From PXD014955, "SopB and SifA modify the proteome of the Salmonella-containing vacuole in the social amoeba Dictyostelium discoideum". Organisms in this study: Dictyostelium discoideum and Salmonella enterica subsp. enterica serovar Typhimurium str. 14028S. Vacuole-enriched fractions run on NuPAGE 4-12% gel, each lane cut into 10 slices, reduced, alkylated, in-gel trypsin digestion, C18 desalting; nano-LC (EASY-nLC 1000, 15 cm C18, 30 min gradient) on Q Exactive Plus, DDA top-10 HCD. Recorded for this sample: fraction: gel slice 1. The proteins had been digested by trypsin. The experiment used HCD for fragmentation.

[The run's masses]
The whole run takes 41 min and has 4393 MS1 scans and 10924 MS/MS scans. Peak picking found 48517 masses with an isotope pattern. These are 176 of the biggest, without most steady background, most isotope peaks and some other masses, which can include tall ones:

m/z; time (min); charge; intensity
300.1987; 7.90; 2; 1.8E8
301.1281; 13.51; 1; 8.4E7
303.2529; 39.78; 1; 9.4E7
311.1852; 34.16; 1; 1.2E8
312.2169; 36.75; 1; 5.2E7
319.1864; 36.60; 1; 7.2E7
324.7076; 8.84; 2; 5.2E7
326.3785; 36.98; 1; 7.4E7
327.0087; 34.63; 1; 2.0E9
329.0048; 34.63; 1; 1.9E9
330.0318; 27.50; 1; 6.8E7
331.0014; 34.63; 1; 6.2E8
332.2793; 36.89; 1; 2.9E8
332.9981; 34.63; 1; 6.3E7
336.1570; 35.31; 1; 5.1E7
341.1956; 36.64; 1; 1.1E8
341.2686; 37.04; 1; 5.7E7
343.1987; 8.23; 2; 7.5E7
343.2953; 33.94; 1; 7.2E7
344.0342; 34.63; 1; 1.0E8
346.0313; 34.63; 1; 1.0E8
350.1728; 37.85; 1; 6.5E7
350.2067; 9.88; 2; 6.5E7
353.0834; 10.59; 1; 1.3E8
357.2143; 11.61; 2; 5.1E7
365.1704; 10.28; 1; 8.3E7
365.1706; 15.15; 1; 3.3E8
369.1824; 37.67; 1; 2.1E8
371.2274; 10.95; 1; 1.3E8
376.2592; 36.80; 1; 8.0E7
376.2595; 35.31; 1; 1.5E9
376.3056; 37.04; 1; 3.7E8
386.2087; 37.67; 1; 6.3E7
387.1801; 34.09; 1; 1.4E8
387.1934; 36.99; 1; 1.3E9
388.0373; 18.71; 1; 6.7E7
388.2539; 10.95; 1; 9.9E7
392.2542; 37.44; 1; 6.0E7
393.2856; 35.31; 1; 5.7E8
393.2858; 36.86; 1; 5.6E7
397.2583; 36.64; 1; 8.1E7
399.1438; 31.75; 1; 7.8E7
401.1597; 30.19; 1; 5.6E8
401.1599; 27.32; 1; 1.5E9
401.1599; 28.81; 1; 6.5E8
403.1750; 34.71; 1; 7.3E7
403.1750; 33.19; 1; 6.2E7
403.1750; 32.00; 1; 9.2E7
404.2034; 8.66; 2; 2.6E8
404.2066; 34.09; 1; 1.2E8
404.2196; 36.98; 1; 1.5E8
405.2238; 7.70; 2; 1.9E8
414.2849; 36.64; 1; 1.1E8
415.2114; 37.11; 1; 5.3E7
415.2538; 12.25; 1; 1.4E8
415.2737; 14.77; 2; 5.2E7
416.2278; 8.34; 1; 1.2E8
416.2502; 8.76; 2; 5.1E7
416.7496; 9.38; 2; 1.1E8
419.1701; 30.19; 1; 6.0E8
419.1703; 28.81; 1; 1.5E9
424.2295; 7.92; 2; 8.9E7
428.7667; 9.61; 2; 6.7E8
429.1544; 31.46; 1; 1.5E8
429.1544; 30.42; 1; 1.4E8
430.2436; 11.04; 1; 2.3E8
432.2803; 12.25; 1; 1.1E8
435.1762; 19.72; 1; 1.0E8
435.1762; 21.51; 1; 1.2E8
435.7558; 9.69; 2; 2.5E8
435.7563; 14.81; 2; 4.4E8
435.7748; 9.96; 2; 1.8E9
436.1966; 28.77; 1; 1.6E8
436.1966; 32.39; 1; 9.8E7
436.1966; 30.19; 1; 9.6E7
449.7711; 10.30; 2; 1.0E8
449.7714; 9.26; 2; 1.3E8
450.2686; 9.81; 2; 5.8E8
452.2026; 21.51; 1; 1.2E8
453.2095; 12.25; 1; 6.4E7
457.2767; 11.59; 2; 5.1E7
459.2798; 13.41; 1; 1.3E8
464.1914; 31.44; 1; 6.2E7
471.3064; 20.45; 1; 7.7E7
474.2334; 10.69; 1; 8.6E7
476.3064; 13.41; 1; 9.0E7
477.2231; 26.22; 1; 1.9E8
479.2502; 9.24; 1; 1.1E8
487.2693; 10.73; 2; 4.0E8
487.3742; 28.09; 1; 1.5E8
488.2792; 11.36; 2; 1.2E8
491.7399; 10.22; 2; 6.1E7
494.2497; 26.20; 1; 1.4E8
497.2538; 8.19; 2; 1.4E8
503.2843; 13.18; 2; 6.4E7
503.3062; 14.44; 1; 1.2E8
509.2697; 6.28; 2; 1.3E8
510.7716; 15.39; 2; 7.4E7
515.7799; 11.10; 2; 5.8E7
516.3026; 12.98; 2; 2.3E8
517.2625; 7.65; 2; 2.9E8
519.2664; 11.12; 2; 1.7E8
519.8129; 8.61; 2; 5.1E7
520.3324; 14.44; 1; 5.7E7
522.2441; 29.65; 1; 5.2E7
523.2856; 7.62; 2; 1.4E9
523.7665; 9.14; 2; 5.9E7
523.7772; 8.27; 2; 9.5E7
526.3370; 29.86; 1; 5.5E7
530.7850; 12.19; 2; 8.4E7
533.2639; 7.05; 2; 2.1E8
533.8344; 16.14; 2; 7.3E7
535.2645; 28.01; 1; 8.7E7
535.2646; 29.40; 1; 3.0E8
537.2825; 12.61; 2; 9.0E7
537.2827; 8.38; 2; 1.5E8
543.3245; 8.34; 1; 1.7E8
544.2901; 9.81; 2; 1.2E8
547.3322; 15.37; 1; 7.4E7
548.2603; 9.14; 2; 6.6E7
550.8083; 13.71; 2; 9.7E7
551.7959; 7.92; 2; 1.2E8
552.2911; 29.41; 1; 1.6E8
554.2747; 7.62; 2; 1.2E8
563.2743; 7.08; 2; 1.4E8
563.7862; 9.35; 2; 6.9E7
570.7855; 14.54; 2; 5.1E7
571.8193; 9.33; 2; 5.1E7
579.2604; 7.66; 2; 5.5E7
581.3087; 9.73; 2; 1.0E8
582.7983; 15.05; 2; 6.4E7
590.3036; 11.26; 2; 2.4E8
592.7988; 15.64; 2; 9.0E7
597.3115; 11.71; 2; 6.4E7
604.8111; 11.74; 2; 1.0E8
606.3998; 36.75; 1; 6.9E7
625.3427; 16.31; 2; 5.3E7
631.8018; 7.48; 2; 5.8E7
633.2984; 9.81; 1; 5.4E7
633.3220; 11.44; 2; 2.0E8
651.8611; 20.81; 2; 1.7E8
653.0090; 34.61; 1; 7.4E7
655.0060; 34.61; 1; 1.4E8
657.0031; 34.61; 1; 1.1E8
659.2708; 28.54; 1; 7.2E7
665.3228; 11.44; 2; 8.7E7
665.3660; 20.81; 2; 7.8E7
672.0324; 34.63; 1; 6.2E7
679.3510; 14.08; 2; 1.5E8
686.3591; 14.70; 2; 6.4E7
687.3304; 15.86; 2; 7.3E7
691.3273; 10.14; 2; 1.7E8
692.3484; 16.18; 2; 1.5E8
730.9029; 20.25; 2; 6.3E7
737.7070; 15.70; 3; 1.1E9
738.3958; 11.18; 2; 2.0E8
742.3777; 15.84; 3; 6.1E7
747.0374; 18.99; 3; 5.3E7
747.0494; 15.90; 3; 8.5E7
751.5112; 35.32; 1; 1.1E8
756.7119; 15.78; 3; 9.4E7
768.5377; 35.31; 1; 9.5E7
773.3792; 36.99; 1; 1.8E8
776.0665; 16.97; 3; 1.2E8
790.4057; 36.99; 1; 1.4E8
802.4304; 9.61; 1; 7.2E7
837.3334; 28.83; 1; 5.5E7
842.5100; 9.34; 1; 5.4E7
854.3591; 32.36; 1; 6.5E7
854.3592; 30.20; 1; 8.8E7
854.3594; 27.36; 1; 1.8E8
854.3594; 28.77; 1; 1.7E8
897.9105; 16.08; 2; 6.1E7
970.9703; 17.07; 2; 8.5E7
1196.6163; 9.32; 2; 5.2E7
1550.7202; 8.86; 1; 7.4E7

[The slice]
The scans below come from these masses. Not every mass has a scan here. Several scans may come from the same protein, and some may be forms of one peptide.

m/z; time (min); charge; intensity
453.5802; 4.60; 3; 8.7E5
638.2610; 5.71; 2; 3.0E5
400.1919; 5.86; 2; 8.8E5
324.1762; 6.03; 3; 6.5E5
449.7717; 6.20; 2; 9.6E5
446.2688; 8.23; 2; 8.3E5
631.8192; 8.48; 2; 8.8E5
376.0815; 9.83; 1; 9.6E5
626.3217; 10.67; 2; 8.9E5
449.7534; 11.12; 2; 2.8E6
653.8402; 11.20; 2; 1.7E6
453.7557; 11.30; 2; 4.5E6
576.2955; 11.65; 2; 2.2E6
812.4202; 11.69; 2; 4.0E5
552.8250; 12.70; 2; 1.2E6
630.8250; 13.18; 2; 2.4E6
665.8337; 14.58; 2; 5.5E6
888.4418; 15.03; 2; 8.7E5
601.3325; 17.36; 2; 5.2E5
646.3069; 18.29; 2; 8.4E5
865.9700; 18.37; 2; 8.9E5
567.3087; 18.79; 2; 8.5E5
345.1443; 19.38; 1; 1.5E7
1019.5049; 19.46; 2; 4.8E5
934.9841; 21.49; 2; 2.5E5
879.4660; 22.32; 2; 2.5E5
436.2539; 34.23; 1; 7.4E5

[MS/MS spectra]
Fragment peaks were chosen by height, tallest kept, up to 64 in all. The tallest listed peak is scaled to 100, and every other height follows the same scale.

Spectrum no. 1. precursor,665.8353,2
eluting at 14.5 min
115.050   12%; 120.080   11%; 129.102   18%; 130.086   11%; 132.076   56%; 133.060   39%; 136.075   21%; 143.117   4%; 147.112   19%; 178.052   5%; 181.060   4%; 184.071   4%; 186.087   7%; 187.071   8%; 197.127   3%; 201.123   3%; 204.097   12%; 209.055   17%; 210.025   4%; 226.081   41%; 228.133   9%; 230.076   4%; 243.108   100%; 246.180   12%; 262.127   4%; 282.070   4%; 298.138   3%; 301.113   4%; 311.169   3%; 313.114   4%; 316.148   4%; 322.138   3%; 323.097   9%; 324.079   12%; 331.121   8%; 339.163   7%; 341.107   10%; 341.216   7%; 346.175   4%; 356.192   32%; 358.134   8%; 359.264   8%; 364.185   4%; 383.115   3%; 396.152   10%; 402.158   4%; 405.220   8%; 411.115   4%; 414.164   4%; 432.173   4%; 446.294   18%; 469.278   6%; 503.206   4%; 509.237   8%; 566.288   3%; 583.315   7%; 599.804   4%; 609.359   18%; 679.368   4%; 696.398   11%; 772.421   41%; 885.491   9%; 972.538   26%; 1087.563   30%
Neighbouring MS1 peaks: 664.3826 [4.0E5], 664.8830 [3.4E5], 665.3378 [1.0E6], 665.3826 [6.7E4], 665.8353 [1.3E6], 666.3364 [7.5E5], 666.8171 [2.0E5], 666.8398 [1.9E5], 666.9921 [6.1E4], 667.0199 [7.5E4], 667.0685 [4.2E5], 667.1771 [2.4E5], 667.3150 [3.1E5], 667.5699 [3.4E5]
Top hit: NQDSIYYSLVK at M+1
Match confidence: probable
Peak assignments: 243.108 -> b2, 772.421 -> y6, 226.081 -> b2-NH3, 1087.563 -> y9, 972.538 -> y8, 136.075 -> Y immonium, 147.112 -> y1, 129.102 -> y1-H2O, 446.294 -> y4, 609.359 -> y5, 246.180 -> y2, 130.086 -> y1-NH3, 396.152 -> internal-YYS-H2O, 341.107 -> b3-NH3, 331.121 -> internal-QDS, 359.264 -> y3, 358.134 -> b3, 316.148 -> internal-DSI, 364.185 -> internal-SIY, 414.164 -> internal-YYS, 599.804 -> y10-NH3^2, 313.114 -> internal-QDS-H2O, 346.175 -> internal-SIY-H2O, 201.123 -> internal-SI, 298.138 -> internal-DSI-H2O

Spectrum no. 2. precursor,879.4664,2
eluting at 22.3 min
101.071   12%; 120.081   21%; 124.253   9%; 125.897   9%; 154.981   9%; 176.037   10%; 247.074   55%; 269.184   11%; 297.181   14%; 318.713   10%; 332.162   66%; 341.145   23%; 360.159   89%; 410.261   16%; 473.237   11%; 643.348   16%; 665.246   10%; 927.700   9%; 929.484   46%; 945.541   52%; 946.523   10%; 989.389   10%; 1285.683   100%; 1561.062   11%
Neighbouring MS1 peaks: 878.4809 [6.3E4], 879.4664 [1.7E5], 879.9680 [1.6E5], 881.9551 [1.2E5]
Top hit: [Formyl]-M[Oxidation]AIIPQDPVLFAGSVR
Match confidence: uncertain
Peak assignments: 1285.683 -> y12, 360.159 -> b3, 332.162 -> a3, 247.074 -> b2, 945.541 -> y9, 341.145 -> internal-PQD, 120.081 -> F immonium, 643.348 -> y12^2, 101.071 -> Q immonium, 473.237 -> b4, 176.037 -> b1

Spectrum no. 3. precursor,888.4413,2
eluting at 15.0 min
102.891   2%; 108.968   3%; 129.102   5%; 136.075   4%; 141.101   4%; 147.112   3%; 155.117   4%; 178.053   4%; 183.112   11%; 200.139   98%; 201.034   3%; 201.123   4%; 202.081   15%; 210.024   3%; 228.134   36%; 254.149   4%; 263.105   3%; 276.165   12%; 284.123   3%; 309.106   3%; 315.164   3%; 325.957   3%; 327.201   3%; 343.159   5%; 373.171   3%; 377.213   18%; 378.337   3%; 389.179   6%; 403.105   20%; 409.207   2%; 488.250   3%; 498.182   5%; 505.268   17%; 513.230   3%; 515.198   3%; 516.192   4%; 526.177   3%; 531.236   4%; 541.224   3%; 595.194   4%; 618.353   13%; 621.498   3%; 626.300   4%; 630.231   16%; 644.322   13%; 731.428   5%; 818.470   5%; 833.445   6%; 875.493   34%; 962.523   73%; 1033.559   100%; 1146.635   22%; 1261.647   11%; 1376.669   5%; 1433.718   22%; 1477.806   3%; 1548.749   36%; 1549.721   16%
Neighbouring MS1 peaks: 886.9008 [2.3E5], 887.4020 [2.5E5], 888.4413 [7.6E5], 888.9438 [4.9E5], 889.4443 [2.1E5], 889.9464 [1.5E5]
Top hit: NIDGDDIASGSILQTTR
Match confidence: secure
Peak assignments: 1033.559 -> y10, 200.139 -> a2, 962.523 -> y9, 228.134 -> b2, 1548.749 -> y15, 875.493 -> y8, 1433.718 -> y14, 1146.635 -> y11, 403.105 -> internal-DGDD, 377.213 -> y3, 505.268 -> y4, 630.231 -> b6, 618.353 -> y5, 276.165 -> y2, 183.112 -> internal-SI-H2O, 343.159 -> b3, 498.182 -> b5-NH3, 731.428 -> y6, 818.470 -> y7, 201.123 -> internal-SI, 488.250 -> y4-NH3, 315.164 -> a3

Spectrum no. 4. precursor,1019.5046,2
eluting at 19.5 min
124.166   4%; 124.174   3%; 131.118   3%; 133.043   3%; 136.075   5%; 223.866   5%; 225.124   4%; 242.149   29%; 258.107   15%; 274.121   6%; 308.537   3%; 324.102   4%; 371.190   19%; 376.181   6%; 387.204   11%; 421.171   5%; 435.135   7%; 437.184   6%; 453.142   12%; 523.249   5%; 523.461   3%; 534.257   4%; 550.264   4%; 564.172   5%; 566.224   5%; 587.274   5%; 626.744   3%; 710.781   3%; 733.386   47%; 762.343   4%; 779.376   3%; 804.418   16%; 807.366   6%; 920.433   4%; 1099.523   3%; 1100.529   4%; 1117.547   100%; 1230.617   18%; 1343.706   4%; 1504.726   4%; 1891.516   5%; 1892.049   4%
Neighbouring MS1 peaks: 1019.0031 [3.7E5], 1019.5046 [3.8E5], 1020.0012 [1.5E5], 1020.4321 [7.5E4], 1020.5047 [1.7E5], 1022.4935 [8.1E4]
Top hit: IQEYC[Carbamidomethyl]LLPSEAPLFNDK at M+1
Match confidence: secure
Peak assignments: 1117.547 -> y10, 733.386 -> y6, 242.149 -> b2, 371.190 -> b3, 1230.617 -> y11, 804.418 -> y7, 258.107 -> internal-QE, 453.142 -> internal-EYC[Carbamidomethyl], 387.204 -> internal-C[Carbamidomethyl]LL, 807.366 -> b6, 376.181 -> y3, 437.184 -> internal-YC[Carbamidomethyl]L, 274.121 -> internal-C[Carbamidomethyl]L, 566.224 -> internal-EYC[Carbamidomethyl]L, 523.249 -> y4, 421.171 -> internal-QEY, 136.075 -> Y immonium, 534.257 -> b4, 324.102 -> internal-YC[Carbamidomethyl], 225.124 -> b2-NH3, 1343.706 -> y12, 1100.529 -> y10-NH3, 550.264 -> y10-H2O^2, 779.376 -> a6, 1099.523 -> y10-H2O, 133.043 -> C(cam) immonium

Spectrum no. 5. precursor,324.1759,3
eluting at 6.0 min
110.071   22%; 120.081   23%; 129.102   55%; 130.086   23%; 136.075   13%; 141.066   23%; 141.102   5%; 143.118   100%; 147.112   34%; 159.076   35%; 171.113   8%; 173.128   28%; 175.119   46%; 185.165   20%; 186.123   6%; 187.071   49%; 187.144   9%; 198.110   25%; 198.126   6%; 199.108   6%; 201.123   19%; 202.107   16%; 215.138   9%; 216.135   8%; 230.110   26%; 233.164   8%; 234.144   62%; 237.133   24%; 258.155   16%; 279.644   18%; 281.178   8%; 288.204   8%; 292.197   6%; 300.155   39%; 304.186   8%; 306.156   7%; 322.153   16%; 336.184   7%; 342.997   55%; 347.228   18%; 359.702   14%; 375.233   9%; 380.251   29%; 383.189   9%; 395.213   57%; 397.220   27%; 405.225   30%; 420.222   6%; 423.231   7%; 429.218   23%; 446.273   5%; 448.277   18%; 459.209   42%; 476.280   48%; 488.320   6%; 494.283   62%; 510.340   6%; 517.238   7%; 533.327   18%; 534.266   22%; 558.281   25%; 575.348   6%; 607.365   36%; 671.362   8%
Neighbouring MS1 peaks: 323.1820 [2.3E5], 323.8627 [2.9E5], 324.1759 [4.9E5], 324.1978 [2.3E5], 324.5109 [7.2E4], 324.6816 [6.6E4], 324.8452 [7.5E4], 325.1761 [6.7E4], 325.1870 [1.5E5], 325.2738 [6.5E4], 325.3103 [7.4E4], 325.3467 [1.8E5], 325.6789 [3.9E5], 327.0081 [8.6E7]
Top hit: LGELVHM[Oxidation]R
Match confidence: secure
Peak assignments: 143.118 -> a2, 494.283 -> y4-CH4SO, 395.213 -> y3-CH4SO, 175.119 -> y1, 459.209 -> y3, 300.155 -> b3, 607.365 -> y5-CH4SO, 397.220 -> y7-CH4SO^2, 230.110 -> y3^2, 558.281 -> y4, 198.110 -> y3-CH4SO^2, 429.218 -> y7^2, 110.071 -> H immonium, 279.644 -> y4^2, 258.155 -> y2-CH4SO, 322.153 -> y2, 171.113 -> b2, 304.186 -> y5-CH4SO^2, 671.362 -> y5, 336.184 -> y5^2

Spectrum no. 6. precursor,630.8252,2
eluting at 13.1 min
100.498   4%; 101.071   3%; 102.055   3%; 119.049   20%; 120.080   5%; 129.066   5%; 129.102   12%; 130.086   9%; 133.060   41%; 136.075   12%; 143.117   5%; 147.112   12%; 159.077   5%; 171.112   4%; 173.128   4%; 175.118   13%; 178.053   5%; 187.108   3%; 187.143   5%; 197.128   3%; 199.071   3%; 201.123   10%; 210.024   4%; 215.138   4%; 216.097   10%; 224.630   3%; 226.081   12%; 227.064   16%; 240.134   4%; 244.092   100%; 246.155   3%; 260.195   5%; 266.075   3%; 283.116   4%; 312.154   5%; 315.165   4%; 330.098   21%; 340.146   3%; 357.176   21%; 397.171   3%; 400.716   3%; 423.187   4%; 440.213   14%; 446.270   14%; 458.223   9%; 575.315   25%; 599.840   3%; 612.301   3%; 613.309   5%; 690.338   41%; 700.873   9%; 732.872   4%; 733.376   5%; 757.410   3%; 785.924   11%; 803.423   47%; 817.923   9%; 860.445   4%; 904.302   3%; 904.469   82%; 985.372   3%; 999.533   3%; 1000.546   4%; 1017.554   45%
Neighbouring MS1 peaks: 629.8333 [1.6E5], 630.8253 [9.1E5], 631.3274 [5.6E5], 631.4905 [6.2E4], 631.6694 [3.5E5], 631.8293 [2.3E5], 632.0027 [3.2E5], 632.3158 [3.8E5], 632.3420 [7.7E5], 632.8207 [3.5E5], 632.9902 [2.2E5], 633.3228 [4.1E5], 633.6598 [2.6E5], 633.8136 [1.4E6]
Top hit: DQLTIDESIAR
Match confidence: secure
Peak assignments: 244.092 -> b2, 904.469 -> y8, 803.423 -> y7, 1017.554 -> y9, 690.338 -> y6, 575.315 -> y5, 357.176 -> b3, 227.064 -> b2-NH3, 440.213 -> b4-H2O, 446.270 -> y4, 175.118 -> y1, 226.081 -> b2-H2O, 216.097 -> a2, 201.123 -> internal-SI, 458.223 -> b4, 187.143 -> internal-LT-CO, 173.128 -> internal-SI-CO, 215.138 -> internal-LT, 102.055 -> E immonium, 197.128 -> internal-LT-H2O, 246.155 -> y2, 101.071 -> Q immonium, 340.146 -> b3-NH3

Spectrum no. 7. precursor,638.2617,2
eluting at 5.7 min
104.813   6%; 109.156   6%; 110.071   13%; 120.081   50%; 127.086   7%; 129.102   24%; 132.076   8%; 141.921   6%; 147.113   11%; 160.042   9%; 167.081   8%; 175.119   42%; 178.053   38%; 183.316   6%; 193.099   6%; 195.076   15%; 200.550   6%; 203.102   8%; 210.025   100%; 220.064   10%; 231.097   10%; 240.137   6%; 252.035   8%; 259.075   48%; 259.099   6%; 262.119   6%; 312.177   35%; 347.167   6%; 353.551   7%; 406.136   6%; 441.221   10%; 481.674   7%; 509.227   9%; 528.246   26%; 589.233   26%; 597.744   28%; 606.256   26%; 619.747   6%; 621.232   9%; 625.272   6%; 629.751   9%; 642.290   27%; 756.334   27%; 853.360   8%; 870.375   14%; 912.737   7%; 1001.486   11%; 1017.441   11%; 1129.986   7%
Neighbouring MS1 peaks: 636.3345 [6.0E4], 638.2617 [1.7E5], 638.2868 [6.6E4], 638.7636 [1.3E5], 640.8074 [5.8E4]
Top hit: [Gln->pyro-Glu]-QM[Oxidation]FNNNSEHR
Match confidence: secure
Peak assignments: 120.081 -> F immonium, 259.075 -> b2, 175.119 -> y1, 312.177 -> y2, 756.334 -> y6, 642.290 -> y5, 606.256 -> parent-CH4SO^2, 528.246 -> y4, 195.076 -> b2-CH4SO, 870.375 -> y7, 110.071 -> H immonium, 1017.441 -> y8, 441.221 -> y3, 629.751 -> parent-NH3^2, 509.227 -> y8^2, 853.360 -> y7-NH3, 406.136 -> b3, 262.119 -> internal-FN, 625.272 -> y5-NH3

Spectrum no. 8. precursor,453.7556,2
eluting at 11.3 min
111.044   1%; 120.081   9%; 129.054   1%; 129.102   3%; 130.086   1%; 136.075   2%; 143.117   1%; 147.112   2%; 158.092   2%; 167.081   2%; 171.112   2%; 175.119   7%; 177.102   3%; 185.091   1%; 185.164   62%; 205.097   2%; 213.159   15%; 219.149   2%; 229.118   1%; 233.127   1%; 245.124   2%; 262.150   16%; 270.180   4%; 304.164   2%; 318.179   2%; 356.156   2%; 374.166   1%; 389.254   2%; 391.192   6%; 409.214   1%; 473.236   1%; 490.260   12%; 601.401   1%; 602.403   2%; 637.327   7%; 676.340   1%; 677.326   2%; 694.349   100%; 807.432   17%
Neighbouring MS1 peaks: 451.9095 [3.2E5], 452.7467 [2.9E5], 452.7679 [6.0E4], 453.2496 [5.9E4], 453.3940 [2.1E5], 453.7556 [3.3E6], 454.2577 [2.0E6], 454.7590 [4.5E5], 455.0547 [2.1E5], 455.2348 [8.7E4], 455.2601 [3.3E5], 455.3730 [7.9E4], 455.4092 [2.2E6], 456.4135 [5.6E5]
Top hit: VLGFVESR
Match confidence: secure
Peak assignments: 694.349 -> y6, 185.164 -> a2, 807.432 -> y7, 262.150 -> y2, 213.159 -> b2, 490.260 -> y4, 120.081 -> F immonium, 175.119 -> y1, 637.327 -> y5, 391.192 -> y3, 270.180 -> b3, 177.102 -> internal-GF-CO, 205.097 -> internal-GF, 245.124 -> y2-NH3, 304.164 -> internal-GFV, 171.112 -> internal-LG, 158.092 -> y1-NH3, 677.326 -> y6-NH3, 318.179 -> internal-LGF, 676.340 -> y6-H2O, 374.166 -> y3-NH3, 229.118 -> internal-VE, 143.117 -> internal-LG-CO, 473.236 -> y4-NH3

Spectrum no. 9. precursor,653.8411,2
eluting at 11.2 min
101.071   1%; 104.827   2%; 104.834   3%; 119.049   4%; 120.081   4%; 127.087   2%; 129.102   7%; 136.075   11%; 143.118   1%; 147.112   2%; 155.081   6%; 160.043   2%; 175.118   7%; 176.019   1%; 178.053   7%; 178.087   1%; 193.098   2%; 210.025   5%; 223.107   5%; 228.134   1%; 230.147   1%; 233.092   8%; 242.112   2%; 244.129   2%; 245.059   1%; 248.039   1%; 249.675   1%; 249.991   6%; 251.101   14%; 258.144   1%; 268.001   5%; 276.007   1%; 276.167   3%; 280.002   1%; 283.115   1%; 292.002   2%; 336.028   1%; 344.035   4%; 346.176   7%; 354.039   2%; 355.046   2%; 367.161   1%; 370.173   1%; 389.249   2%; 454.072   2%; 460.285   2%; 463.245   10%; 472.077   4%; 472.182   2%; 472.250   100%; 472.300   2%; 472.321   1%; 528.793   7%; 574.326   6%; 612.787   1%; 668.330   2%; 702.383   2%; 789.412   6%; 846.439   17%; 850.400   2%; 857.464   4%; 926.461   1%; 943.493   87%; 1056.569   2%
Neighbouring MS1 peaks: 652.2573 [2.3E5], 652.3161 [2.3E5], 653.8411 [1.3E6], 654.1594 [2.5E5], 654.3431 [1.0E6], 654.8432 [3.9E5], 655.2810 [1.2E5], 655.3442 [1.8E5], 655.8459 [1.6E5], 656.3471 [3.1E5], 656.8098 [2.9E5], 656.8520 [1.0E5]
Top hit: YSIPGSQNAITR
Match confidence: secure
Peak assignments: 472.250 -> y9^2, 943.493 -> y9, 846.439 -> y8, 251.101 -> b2, 136.075 -> Y immonium, 463.245 -> y9-H2O^2, 233.092 -> b2-H2O, 528.793 -> y10^2, 175.118 -> y1, 346.176 -> b3-H2O, 789.412 -> y7, 155.081 -> internal-PG, 574.326 -> y5, 223.107 -> a2, 276.167 -> y2, 460.285 -> y4, 702.383 -> y6, 127.087 -> internal-PG-CO, 1056.569 -> y10, 389.249 -> y3, 242.112 -> internal-PGS, 101.071 -> Q immonium, 926.461 -> y9-NH3, 370.173 -> internal-PGSQ

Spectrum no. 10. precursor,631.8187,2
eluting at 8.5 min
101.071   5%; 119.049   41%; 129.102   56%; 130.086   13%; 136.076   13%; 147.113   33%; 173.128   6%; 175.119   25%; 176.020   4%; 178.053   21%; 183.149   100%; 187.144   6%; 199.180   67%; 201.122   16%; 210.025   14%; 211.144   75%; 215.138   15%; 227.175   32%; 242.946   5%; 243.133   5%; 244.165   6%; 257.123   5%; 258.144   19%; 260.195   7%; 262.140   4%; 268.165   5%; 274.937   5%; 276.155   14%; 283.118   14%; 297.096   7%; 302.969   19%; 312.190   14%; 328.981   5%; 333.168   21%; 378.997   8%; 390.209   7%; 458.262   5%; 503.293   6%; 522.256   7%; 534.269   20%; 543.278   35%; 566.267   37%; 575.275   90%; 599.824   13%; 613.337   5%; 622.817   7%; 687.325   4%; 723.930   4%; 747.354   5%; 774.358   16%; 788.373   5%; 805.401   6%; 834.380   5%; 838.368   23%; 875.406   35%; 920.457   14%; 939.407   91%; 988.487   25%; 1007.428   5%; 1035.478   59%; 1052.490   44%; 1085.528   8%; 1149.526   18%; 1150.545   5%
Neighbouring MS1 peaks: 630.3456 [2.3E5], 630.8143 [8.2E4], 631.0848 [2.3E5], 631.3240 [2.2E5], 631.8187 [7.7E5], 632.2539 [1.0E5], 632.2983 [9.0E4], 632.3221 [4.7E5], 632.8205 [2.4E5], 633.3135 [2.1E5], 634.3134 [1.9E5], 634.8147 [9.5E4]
Top hit: IPLTSNDM[Oxidation]VEK
Match confidence: secure
Peak assignments: 183.149 -> a2, 939.407 -> y8, 575.275 -> y10^2, 211.144 -> b2, 129.102 -> y1-H2O, 1052.490 -> y9, 566.267 -> y10-H2O^2, 875.406 -> y8-CH4SO, 543.278 -> y10-CH4SO^2, 147.113 -> y1, 988.487 -> y9-CH4SO, 258.144 -> y2-H2O, 774.358 -> y7-CH4SO, 215.138 -> internal-LT, 276.155 -> y2, 312.190 -> internal-PLT, 130.086 -> y1-NH3, 522.256 -> y4, 622.817 -> parent-H2O^2, 187.144 -> internal-LT-CO, 458.262 -> y4-CH4SO, 687.325 -> y6-CH4SO

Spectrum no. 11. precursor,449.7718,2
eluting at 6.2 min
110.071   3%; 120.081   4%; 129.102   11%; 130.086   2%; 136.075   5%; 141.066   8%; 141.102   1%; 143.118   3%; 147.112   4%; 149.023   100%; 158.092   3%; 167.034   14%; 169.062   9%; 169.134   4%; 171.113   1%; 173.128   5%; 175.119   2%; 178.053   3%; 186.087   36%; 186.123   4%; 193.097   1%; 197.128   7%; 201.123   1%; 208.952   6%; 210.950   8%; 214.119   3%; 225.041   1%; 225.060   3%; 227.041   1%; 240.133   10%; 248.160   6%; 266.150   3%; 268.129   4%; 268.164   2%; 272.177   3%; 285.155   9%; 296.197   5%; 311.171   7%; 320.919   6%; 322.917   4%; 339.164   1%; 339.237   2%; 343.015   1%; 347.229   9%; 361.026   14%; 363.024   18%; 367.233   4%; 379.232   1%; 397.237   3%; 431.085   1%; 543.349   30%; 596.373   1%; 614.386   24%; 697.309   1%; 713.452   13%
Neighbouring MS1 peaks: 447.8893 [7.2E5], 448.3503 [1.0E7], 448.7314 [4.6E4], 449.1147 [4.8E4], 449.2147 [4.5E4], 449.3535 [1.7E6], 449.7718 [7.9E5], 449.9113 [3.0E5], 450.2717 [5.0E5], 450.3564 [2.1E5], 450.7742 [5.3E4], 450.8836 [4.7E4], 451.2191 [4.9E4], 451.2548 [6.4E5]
Top hit: ANVAPVVTK
Match confidence: secure
Peak assignments: 186.087 -> b2, 543.349 -> y5, 614.386 -> y6, 713.452 -> y7, 129.102 -> y1-H2O, 169.062 -> b2-NH3, 347.229 -> y3, 285.155 -> b3, 248.160 -> y2, 296.197 -> internal-PVV, 147.112 -> y1, 367.233 -> internal-VAPV, 268.129 -> b3-NH3, 158.092 -> a2, 272.177 -> y5^2, 268.164 -> internal-VAP, 130.086 -> y1-NH3, 596.373 -> y6-H2O, 339.164 -> b4-NH3

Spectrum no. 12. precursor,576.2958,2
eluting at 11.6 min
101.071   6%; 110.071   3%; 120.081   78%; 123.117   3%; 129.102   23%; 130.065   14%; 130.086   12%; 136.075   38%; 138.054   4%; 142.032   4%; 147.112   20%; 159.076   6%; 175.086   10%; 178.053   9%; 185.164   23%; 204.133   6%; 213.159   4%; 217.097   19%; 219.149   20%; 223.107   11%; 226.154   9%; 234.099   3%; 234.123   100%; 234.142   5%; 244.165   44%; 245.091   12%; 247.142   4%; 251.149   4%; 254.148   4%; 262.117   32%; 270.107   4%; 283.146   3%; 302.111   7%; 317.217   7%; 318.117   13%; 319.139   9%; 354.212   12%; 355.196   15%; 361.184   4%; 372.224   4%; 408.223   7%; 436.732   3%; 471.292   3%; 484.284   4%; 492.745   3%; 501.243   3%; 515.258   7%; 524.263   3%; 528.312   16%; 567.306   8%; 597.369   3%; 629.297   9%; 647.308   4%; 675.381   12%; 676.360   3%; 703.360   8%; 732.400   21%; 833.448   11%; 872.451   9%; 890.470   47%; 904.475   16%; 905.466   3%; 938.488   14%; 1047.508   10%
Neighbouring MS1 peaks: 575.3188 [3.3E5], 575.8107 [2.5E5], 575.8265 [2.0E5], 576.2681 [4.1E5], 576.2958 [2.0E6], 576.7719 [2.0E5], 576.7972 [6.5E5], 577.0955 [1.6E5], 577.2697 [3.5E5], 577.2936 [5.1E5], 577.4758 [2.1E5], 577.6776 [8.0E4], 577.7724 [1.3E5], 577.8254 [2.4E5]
Top hit: NFGTGFGVQPK
Match confidence: secure
Peak assignments: 234.123 -> a2, 120.081 -> F immonium, 890.470 -> y9, 244.165 -> y2, 262.117 -> b2, 129.102 -> y1-H2O, 732.400 -> y7, 147.112 -> y1, 528.312 -> y5, 355.196 -> y3-NH3, 354.212 -> y3-H2O, 675.381 -> y6, 245.091 -> b2-NH3, 130.086 -> y1-NH3, 833.448 -> y8, 872.451 -> y9-H2O, 319.139 -> b3, 226.154 -> y2-H2O, 408.223 -> y8-H2O^2, 302.111 -> b3-NH3, 101.071 -> Q immonium, 159.076 -> internal-GT, 361.184 -> internal-GFGV, 372.224 -> y3, 471.292 -> y4, 436.732 -> y9-H2O^2

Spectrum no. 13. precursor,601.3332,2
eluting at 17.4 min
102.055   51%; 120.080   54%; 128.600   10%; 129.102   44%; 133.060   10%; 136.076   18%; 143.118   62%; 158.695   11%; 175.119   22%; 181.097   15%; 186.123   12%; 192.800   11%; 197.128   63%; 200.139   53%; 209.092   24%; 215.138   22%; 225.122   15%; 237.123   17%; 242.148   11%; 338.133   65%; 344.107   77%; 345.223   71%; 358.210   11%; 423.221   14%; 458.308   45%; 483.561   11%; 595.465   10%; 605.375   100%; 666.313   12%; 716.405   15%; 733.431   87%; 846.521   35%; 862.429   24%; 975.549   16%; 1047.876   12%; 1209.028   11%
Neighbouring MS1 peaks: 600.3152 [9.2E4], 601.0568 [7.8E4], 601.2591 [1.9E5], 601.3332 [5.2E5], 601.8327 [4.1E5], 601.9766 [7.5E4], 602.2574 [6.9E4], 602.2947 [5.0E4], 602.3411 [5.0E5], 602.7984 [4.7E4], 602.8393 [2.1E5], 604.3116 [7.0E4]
Top hit: EPEIQFLGLR
Match confidence: secure
Peak assignments: 605.375 -> y5, 733.431 -> y6, 345.223 -> y3, 338.133 -> b3-H2O, 120.080 -> F immonium, 102.055 -> a1, 458.308 -> y4, 846.521 -> y7, 209.092 -> b2-H2O, 175.119 -> y1, 716.405 -> y6-NH3, 242.148 -> internal-IQ

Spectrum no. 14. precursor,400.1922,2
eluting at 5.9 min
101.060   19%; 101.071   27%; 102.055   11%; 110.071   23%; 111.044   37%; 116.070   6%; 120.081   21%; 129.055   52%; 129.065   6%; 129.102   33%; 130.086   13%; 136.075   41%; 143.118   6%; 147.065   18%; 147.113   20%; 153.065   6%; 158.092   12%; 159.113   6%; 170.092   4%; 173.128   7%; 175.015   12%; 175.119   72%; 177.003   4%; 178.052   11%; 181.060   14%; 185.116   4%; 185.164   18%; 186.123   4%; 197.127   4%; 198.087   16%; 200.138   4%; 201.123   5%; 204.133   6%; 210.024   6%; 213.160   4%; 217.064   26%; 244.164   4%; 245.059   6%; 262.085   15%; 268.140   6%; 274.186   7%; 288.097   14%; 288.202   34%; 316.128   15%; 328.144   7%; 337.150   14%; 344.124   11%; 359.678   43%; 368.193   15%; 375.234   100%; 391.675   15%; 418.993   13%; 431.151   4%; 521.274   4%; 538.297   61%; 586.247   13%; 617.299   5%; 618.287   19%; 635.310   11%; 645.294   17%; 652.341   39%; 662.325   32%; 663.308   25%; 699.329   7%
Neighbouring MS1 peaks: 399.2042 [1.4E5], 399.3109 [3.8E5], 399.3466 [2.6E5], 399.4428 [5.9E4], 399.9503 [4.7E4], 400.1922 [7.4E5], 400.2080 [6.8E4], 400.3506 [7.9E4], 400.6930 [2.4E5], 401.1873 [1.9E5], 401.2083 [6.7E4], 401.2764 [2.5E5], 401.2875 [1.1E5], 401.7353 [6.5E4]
Top hit: GM[Oxidation]GYSLR
Match confidence: favoured
Next best: M[Oxidation]GGYSLR - outside chance
Peak assignments, assuming the first: 375.234 -> y3, 175.119 -> y1, 538.297 -> y4, 136.075 -> Y immonium, 288.202 -> y2, 198.087 -> b3-CH4SO, 368.193 -> parent-CH4SO^2, 391.675 -> parent-NH3^2, 262.085 -> b3, 158.092 -> y1-NH3, 521.274 -> y4-NH3

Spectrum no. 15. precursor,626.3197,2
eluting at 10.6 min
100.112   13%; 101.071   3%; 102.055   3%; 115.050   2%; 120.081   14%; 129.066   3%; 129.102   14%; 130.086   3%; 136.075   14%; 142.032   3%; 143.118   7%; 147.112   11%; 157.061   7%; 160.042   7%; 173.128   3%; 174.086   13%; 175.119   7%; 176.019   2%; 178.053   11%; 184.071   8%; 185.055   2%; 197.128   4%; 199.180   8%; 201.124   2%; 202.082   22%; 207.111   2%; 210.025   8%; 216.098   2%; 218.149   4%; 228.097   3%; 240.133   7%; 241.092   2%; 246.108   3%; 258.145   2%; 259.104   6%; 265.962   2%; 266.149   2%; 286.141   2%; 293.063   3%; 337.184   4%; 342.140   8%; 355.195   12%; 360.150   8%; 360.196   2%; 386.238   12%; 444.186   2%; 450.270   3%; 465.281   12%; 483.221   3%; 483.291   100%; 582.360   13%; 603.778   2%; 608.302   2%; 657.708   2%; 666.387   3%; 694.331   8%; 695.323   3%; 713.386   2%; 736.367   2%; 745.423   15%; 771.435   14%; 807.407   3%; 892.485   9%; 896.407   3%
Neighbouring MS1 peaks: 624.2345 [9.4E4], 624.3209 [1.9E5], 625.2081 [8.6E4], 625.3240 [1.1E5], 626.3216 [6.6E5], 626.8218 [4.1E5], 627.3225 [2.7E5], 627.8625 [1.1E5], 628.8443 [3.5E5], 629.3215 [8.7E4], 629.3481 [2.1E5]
Top hit: NSGTFYVPPAAK
Match confidence: secure
Peak assignments: 483.291 -> y5, 202.082 -> b2, 745.423 -> y7, 129.102 -> y1-H2O, 136.075 -> Y immonium, 120.081 -> F immonium, 582.360 -> y6, 174.086 -> a2, 386.238 -> y4, 147.112 -> y1, 892.485 -> y8, 342.140 -> b4-H2O, 360.150 -> b4, 184.071 -> b2-H2O, 240.133 -> internal-PAA, 259.104 -> b3, 337.184 -> internal-PPAA, 218.149 -> y2, 197.128 -> internal-VP, 130.086 -> y1-NH3, 246.108 -> internal-SGT, 228.097 -> internal-SGT-H2O, 241.092 -> b3-H2O, 266.149 -> internal-PPA, 185.055 -> b2-NH3, 201.124 -> y2-NH3

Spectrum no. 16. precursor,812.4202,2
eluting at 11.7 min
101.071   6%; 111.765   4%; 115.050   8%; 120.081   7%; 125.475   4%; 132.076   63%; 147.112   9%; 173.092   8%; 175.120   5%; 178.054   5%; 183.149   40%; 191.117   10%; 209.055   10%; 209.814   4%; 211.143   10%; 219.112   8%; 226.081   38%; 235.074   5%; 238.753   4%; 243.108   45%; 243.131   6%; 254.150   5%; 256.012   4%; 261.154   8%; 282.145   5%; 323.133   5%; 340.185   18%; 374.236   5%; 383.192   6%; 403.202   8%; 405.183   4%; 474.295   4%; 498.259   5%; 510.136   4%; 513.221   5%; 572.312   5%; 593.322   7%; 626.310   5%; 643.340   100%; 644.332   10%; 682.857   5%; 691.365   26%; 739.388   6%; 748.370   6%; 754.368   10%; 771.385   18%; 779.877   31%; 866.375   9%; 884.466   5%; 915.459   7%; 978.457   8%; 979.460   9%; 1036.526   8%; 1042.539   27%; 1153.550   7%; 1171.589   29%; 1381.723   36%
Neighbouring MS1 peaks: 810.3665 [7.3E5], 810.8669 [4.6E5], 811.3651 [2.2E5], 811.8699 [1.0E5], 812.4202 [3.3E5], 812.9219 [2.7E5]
Top hit: NQPIEGTIQPGDLNK
Match confidence: secure
Peak assignments: 643.340 -> y6, 243.108 -> b2, 183.149 -> internal-PI-CO, 226.081 -> b2-NH3, 1381.723 -> y13, 1171.589 -> y11, 1042.539 -> y10, 691.365 -> y13^2, 340.185 -> internal-PIE, 771.385 -> y7, 211.143 -> internal-PI, 754.368 -> y7-NH3, 147.112 -> y1, 261.154 -> y2, 101.071 -> Q immonium, 383.192 -> internal-PGDL, 243.131 -> internal-IE, 626.310 -> y6-NH3, 884.466 -> y8, 682.857 -> y13-NH3^2, 374.236 -> y3, 323.133 -> b3-NH3

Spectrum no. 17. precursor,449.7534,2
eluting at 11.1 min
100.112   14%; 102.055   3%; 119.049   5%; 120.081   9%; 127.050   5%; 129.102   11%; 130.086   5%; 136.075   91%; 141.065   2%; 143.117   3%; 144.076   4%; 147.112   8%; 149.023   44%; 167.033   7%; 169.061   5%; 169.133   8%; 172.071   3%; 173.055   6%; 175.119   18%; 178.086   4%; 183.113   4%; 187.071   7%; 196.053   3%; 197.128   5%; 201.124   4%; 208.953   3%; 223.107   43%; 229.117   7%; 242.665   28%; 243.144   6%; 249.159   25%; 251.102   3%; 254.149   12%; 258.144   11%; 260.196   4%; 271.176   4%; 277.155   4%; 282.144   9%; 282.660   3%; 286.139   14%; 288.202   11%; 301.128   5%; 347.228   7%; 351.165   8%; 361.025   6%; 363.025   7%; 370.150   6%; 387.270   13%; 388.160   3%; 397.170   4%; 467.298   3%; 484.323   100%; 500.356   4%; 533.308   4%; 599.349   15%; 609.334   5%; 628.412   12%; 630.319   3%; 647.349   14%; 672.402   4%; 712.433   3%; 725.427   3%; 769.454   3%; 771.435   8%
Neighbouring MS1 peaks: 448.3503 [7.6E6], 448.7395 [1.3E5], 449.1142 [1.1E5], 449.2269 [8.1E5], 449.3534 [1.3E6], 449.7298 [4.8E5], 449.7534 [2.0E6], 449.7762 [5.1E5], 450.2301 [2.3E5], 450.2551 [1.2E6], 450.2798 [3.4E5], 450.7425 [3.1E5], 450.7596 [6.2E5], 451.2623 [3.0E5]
Top hit: EGLDPVLR
Match confidence: secure
Peak assignments: 484.323 -> y4, 242.665 -> y4^2, 175.119 -> y1, 599.349 -> y5, 286.139 -> internal-GLD, 387.270 -> y3, 288.202 -> y2, 282.144 -> b3-H2O, 187.071 -> b2, 169.061 -> b2-H2O, 397.170 -> b4-H2O, 271.176 -> y2-NH3, 769.454 -> y7, 467.298 -> y4-NH3, 102.055 -> a1, 712.433 -> y6

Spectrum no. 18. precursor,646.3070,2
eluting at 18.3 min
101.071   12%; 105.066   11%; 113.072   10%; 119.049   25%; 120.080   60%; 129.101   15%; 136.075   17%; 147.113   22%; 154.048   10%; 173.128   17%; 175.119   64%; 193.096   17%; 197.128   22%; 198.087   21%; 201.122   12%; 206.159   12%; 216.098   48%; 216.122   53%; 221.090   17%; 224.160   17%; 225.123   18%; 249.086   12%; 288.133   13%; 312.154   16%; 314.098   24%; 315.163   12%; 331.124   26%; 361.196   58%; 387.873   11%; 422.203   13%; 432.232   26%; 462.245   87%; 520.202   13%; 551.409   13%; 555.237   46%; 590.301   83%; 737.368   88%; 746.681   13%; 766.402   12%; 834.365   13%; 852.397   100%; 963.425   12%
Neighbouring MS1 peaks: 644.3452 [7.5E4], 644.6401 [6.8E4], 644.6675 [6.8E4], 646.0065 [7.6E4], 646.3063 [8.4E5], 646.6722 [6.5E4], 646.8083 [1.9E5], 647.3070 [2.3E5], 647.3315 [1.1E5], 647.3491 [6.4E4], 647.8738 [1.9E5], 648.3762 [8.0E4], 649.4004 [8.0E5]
Top hit: [Gln->pyro-Glu]-QLSQDFQTWR
Match confidence: secure
Peak assignments: 852.397 -> y6, 737.368 -> y5, 462.245 -> y3, 590.301 -> y4, 175.119 -> y1, 120.080 -> F immonium, 361.196 -> y2, 216.098 -> internal-SQ, 555.237 -> b5, 331.124 -> internal-SQD, 197.128 -> a2, 198.087 -> internal-SQ-H2O, 225.123 -> b2, 173.128 -> internal-LS-CO, 312.154 -> b3, 422.203 -> b4-H2O, 288.133 -> internal-TW, 963.425 -> y7-NH3, 101.071 -> Q immonium, 201.122 -> internal-LS

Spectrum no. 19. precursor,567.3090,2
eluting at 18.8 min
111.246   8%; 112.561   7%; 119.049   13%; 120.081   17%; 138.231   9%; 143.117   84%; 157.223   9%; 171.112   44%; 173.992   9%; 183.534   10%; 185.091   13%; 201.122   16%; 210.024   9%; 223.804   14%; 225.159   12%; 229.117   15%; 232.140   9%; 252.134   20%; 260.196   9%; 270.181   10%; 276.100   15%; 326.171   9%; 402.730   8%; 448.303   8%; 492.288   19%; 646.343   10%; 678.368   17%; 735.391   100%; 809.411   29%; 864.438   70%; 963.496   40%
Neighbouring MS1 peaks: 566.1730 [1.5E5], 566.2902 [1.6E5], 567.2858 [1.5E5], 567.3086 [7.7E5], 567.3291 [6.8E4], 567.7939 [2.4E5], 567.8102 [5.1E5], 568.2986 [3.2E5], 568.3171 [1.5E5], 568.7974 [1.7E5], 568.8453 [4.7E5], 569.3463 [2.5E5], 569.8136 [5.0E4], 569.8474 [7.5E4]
Top hit: GIVEGWFLGR
Match confidence: secure
Peak assignments: 735.391 -> y6, 143.117 -> a2, 864.438 -> y7, 171.112 -> b2, 963.496 -> y8, 492.288 -> y4, 120.081 -> F immonium, 678.368 -> y5, 201.122 -> internal-VE-CO, 229.117 -> internal-VE, 270.181 -> b3, 232.140 -> y2

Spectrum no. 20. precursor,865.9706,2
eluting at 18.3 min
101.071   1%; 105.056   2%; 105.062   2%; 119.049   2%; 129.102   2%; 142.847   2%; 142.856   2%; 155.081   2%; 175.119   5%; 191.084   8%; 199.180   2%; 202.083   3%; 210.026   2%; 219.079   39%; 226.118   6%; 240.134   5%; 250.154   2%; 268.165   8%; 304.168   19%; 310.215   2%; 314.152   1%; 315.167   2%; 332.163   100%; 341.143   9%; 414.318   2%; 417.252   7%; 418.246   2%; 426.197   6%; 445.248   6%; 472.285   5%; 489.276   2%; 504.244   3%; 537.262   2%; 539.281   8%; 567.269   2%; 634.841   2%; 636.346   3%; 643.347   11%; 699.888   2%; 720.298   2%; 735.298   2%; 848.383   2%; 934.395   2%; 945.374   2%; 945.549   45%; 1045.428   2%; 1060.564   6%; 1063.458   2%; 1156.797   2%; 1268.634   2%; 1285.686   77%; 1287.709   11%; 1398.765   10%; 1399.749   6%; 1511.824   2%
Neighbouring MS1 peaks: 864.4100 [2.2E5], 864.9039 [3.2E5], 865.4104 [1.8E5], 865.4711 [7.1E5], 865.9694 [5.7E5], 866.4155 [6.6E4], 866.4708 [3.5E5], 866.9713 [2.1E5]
Top hit: M[Oxidation]AIIPQDPVLFAGSVR at M+1
Match confidence: secure
Peak assignments: 332.163 -> b3, 1285.686 -> y12, 945.549 -> y9, 219.079 -> b2, 304.168 -> a3, 643.347 -> y12^2, 1398.765 -> y13, 341.143 -> internal-PQD, 191.084 -> a2, 268.165 -> b3-CH4SO, 417.252 -> a4, 445.248 -> b4, 226.118 -> internal-PQ, 175.119 -> y1, 636.346 -> y6, 315.167 -> internal-AGSV, 699.888 -> y13^2, 155.081 -> b2-CH4SO, 537.262 -> internal-PQDPV, 489.276 -> y5, 101.071 -> Q immonium, 314.152 -> b3-H2O

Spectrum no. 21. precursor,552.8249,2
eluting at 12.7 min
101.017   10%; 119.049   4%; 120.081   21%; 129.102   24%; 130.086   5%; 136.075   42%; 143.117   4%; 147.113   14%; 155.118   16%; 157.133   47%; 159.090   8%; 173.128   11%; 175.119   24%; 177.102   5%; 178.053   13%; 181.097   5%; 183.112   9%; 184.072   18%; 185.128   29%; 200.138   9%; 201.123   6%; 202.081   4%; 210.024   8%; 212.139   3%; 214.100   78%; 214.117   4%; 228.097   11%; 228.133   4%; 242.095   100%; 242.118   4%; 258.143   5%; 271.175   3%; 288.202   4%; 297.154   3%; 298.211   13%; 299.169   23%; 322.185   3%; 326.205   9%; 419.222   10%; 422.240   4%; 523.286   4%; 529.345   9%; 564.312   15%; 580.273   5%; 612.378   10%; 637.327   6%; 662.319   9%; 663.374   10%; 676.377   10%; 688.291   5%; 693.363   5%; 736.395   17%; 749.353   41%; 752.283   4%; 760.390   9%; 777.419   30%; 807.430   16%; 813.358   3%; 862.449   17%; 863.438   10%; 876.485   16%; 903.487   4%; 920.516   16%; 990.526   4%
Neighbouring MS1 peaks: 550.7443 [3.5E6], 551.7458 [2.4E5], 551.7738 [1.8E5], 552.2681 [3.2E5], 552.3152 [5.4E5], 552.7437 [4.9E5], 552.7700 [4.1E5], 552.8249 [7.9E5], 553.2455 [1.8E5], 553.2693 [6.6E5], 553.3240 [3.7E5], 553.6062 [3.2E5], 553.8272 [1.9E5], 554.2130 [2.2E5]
Top hit: AILAVNTFQK
Match confidence: secure
Peak assignments: 157.133 -> a2, 185.128 -> b2, 129.102 -> y1-H2O, 120.081 -> F immonium, 736.395 -> y6, 807.430 -> y7, 920.516 -> y8, 147.113 -> y1, 298.211 -> b3, 637.327 -> y5, 130.086 -> y1-NH3, 258.143 -> y2-NH3, 903.487 -> y8-NH3, 523.286 -> y4, 422.240 -> y3

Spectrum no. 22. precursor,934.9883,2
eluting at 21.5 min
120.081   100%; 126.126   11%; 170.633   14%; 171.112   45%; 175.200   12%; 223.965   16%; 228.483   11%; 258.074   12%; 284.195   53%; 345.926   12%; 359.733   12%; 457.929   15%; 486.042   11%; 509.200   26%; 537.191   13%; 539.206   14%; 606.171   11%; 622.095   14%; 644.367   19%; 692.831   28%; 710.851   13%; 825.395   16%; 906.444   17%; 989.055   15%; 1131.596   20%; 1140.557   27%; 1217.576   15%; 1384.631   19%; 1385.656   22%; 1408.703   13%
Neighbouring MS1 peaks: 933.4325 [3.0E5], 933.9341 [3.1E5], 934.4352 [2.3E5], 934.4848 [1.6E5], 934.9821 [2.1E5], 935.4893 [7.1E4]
Top hit: AVILSPM[Oxidation]SFFDTTPIGR at M+1
Match confidence: favoured
Peak assignments: 120.081 -> F immonium, 284.195 -> b3, 171.112 -> b2, 692.831 -> y12^2, 1140.557 -> y10, 1384.631 -> y12, 644.367 -> y6, 906.444 -> y8, 1408.703 -> b13-H2O

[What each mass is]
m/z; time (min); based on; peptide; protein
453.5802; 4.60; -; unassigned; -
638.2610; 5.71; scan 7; [Gln->pyro-Glu]-QM[Oxidation]FNNNSEHR; rpl7a
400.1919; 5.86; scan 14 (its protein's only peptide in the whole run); GM[Oxidation]GYSLR (uncertain); creB, if the peptide is right (rests on one peptide)
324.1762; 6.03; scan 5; LGELVHM[Oxidation]R; rpl7a
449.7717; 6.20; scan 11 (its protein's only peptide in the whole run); ANVAPVVTK; sibC (rests on one peptide)
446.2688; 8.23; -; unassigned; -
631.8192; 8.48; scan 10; IPLTSNDM[Oxidation]VEK; rpl7
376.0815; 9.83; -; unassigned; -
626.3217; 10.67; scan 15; NSGTFYVPPAAK; rpl7
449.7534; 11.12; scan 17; EGLDPVLR; abcC8
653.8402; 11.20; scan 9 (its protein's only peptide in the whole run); YSIPGSQNAITR; prafB (rests on one peptide)
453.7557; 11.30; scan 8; VLGFVESR; abcC8
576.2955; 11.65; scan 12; NFGTGFGVQPK; rpl7a
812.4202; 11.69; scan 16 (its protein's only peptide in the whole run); NQPIEGTIQPGDLNK; rab32A (rests on one peptide)
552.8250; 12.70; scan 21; AILAVNTFQK; ap1b1
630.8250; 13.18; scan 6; DQLTIDESIAR; abcC8
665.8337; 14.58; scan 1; NQDSIYYSLVK at M+1; abcC8
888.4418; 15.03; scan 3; NIDGDDIASGSILQTTR; abcC8
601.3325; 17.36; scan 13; EPEIQFLGLR; ap1b1
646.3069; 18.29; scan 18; [Gln->pyro-Glu]-QLSQDFQTWR; abcC8
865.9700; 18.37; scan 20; M[Oxidation]AIIPQDPVLFAGSVR at M+1; abcC8
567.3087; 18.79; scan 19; GIVEGWFLGR; Membrane bound O-acyl transferase family protein (Q54IP9)
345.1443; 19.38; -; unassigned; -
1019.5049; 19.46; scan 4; IQEYC[Carbamidomethyl]LLPSEAPLFNDK at M+1; abcC8
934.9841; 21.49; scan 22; AVILSPM[Oxidation]SFFDTTPIGR at M+1 (uncertain); abcC8, if the peptide is right
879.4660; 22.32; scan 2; [Formyl]-M[Oxidation]AIIPQDPVLFAGSVR (only a guess); abcC8, if the peptide is right
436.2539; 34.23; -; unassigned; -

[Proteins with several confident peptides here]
- Scans 1, 3, 4, 6, 8, 17, 18 and 20: 8 peptides of ABC transporter C family member 8 (abcC8, Q54P13). These scans cover residues 59-68, 304-311, 886-902, 1131-1141, 1316-1332, 1355-1362, 1421-1436 and 1568-1578 of its 1593 residues. Scans 2 and 22 may belong here too.
- Scans 5, 7 and 12: 3 peptides of Large ribosomal subunit protein eL8 (rpl7a, Q54ZD1). These scans cover residues 53-63, 209-216 and 243-252 of its 285 residues.
- Scans 10 and 15: 2 peptides of Large ribosomal subunit protein uL30 (rpl7, P11874). These scans cover residues 75-86 and 165-175 of its 246 residues.
- Scans 13 and 21: 2 peptides of AP-1 complex subunit beta (ap1b1, Q54X82). These scans cover residues 84-93 and 293-302 of its 942 residues.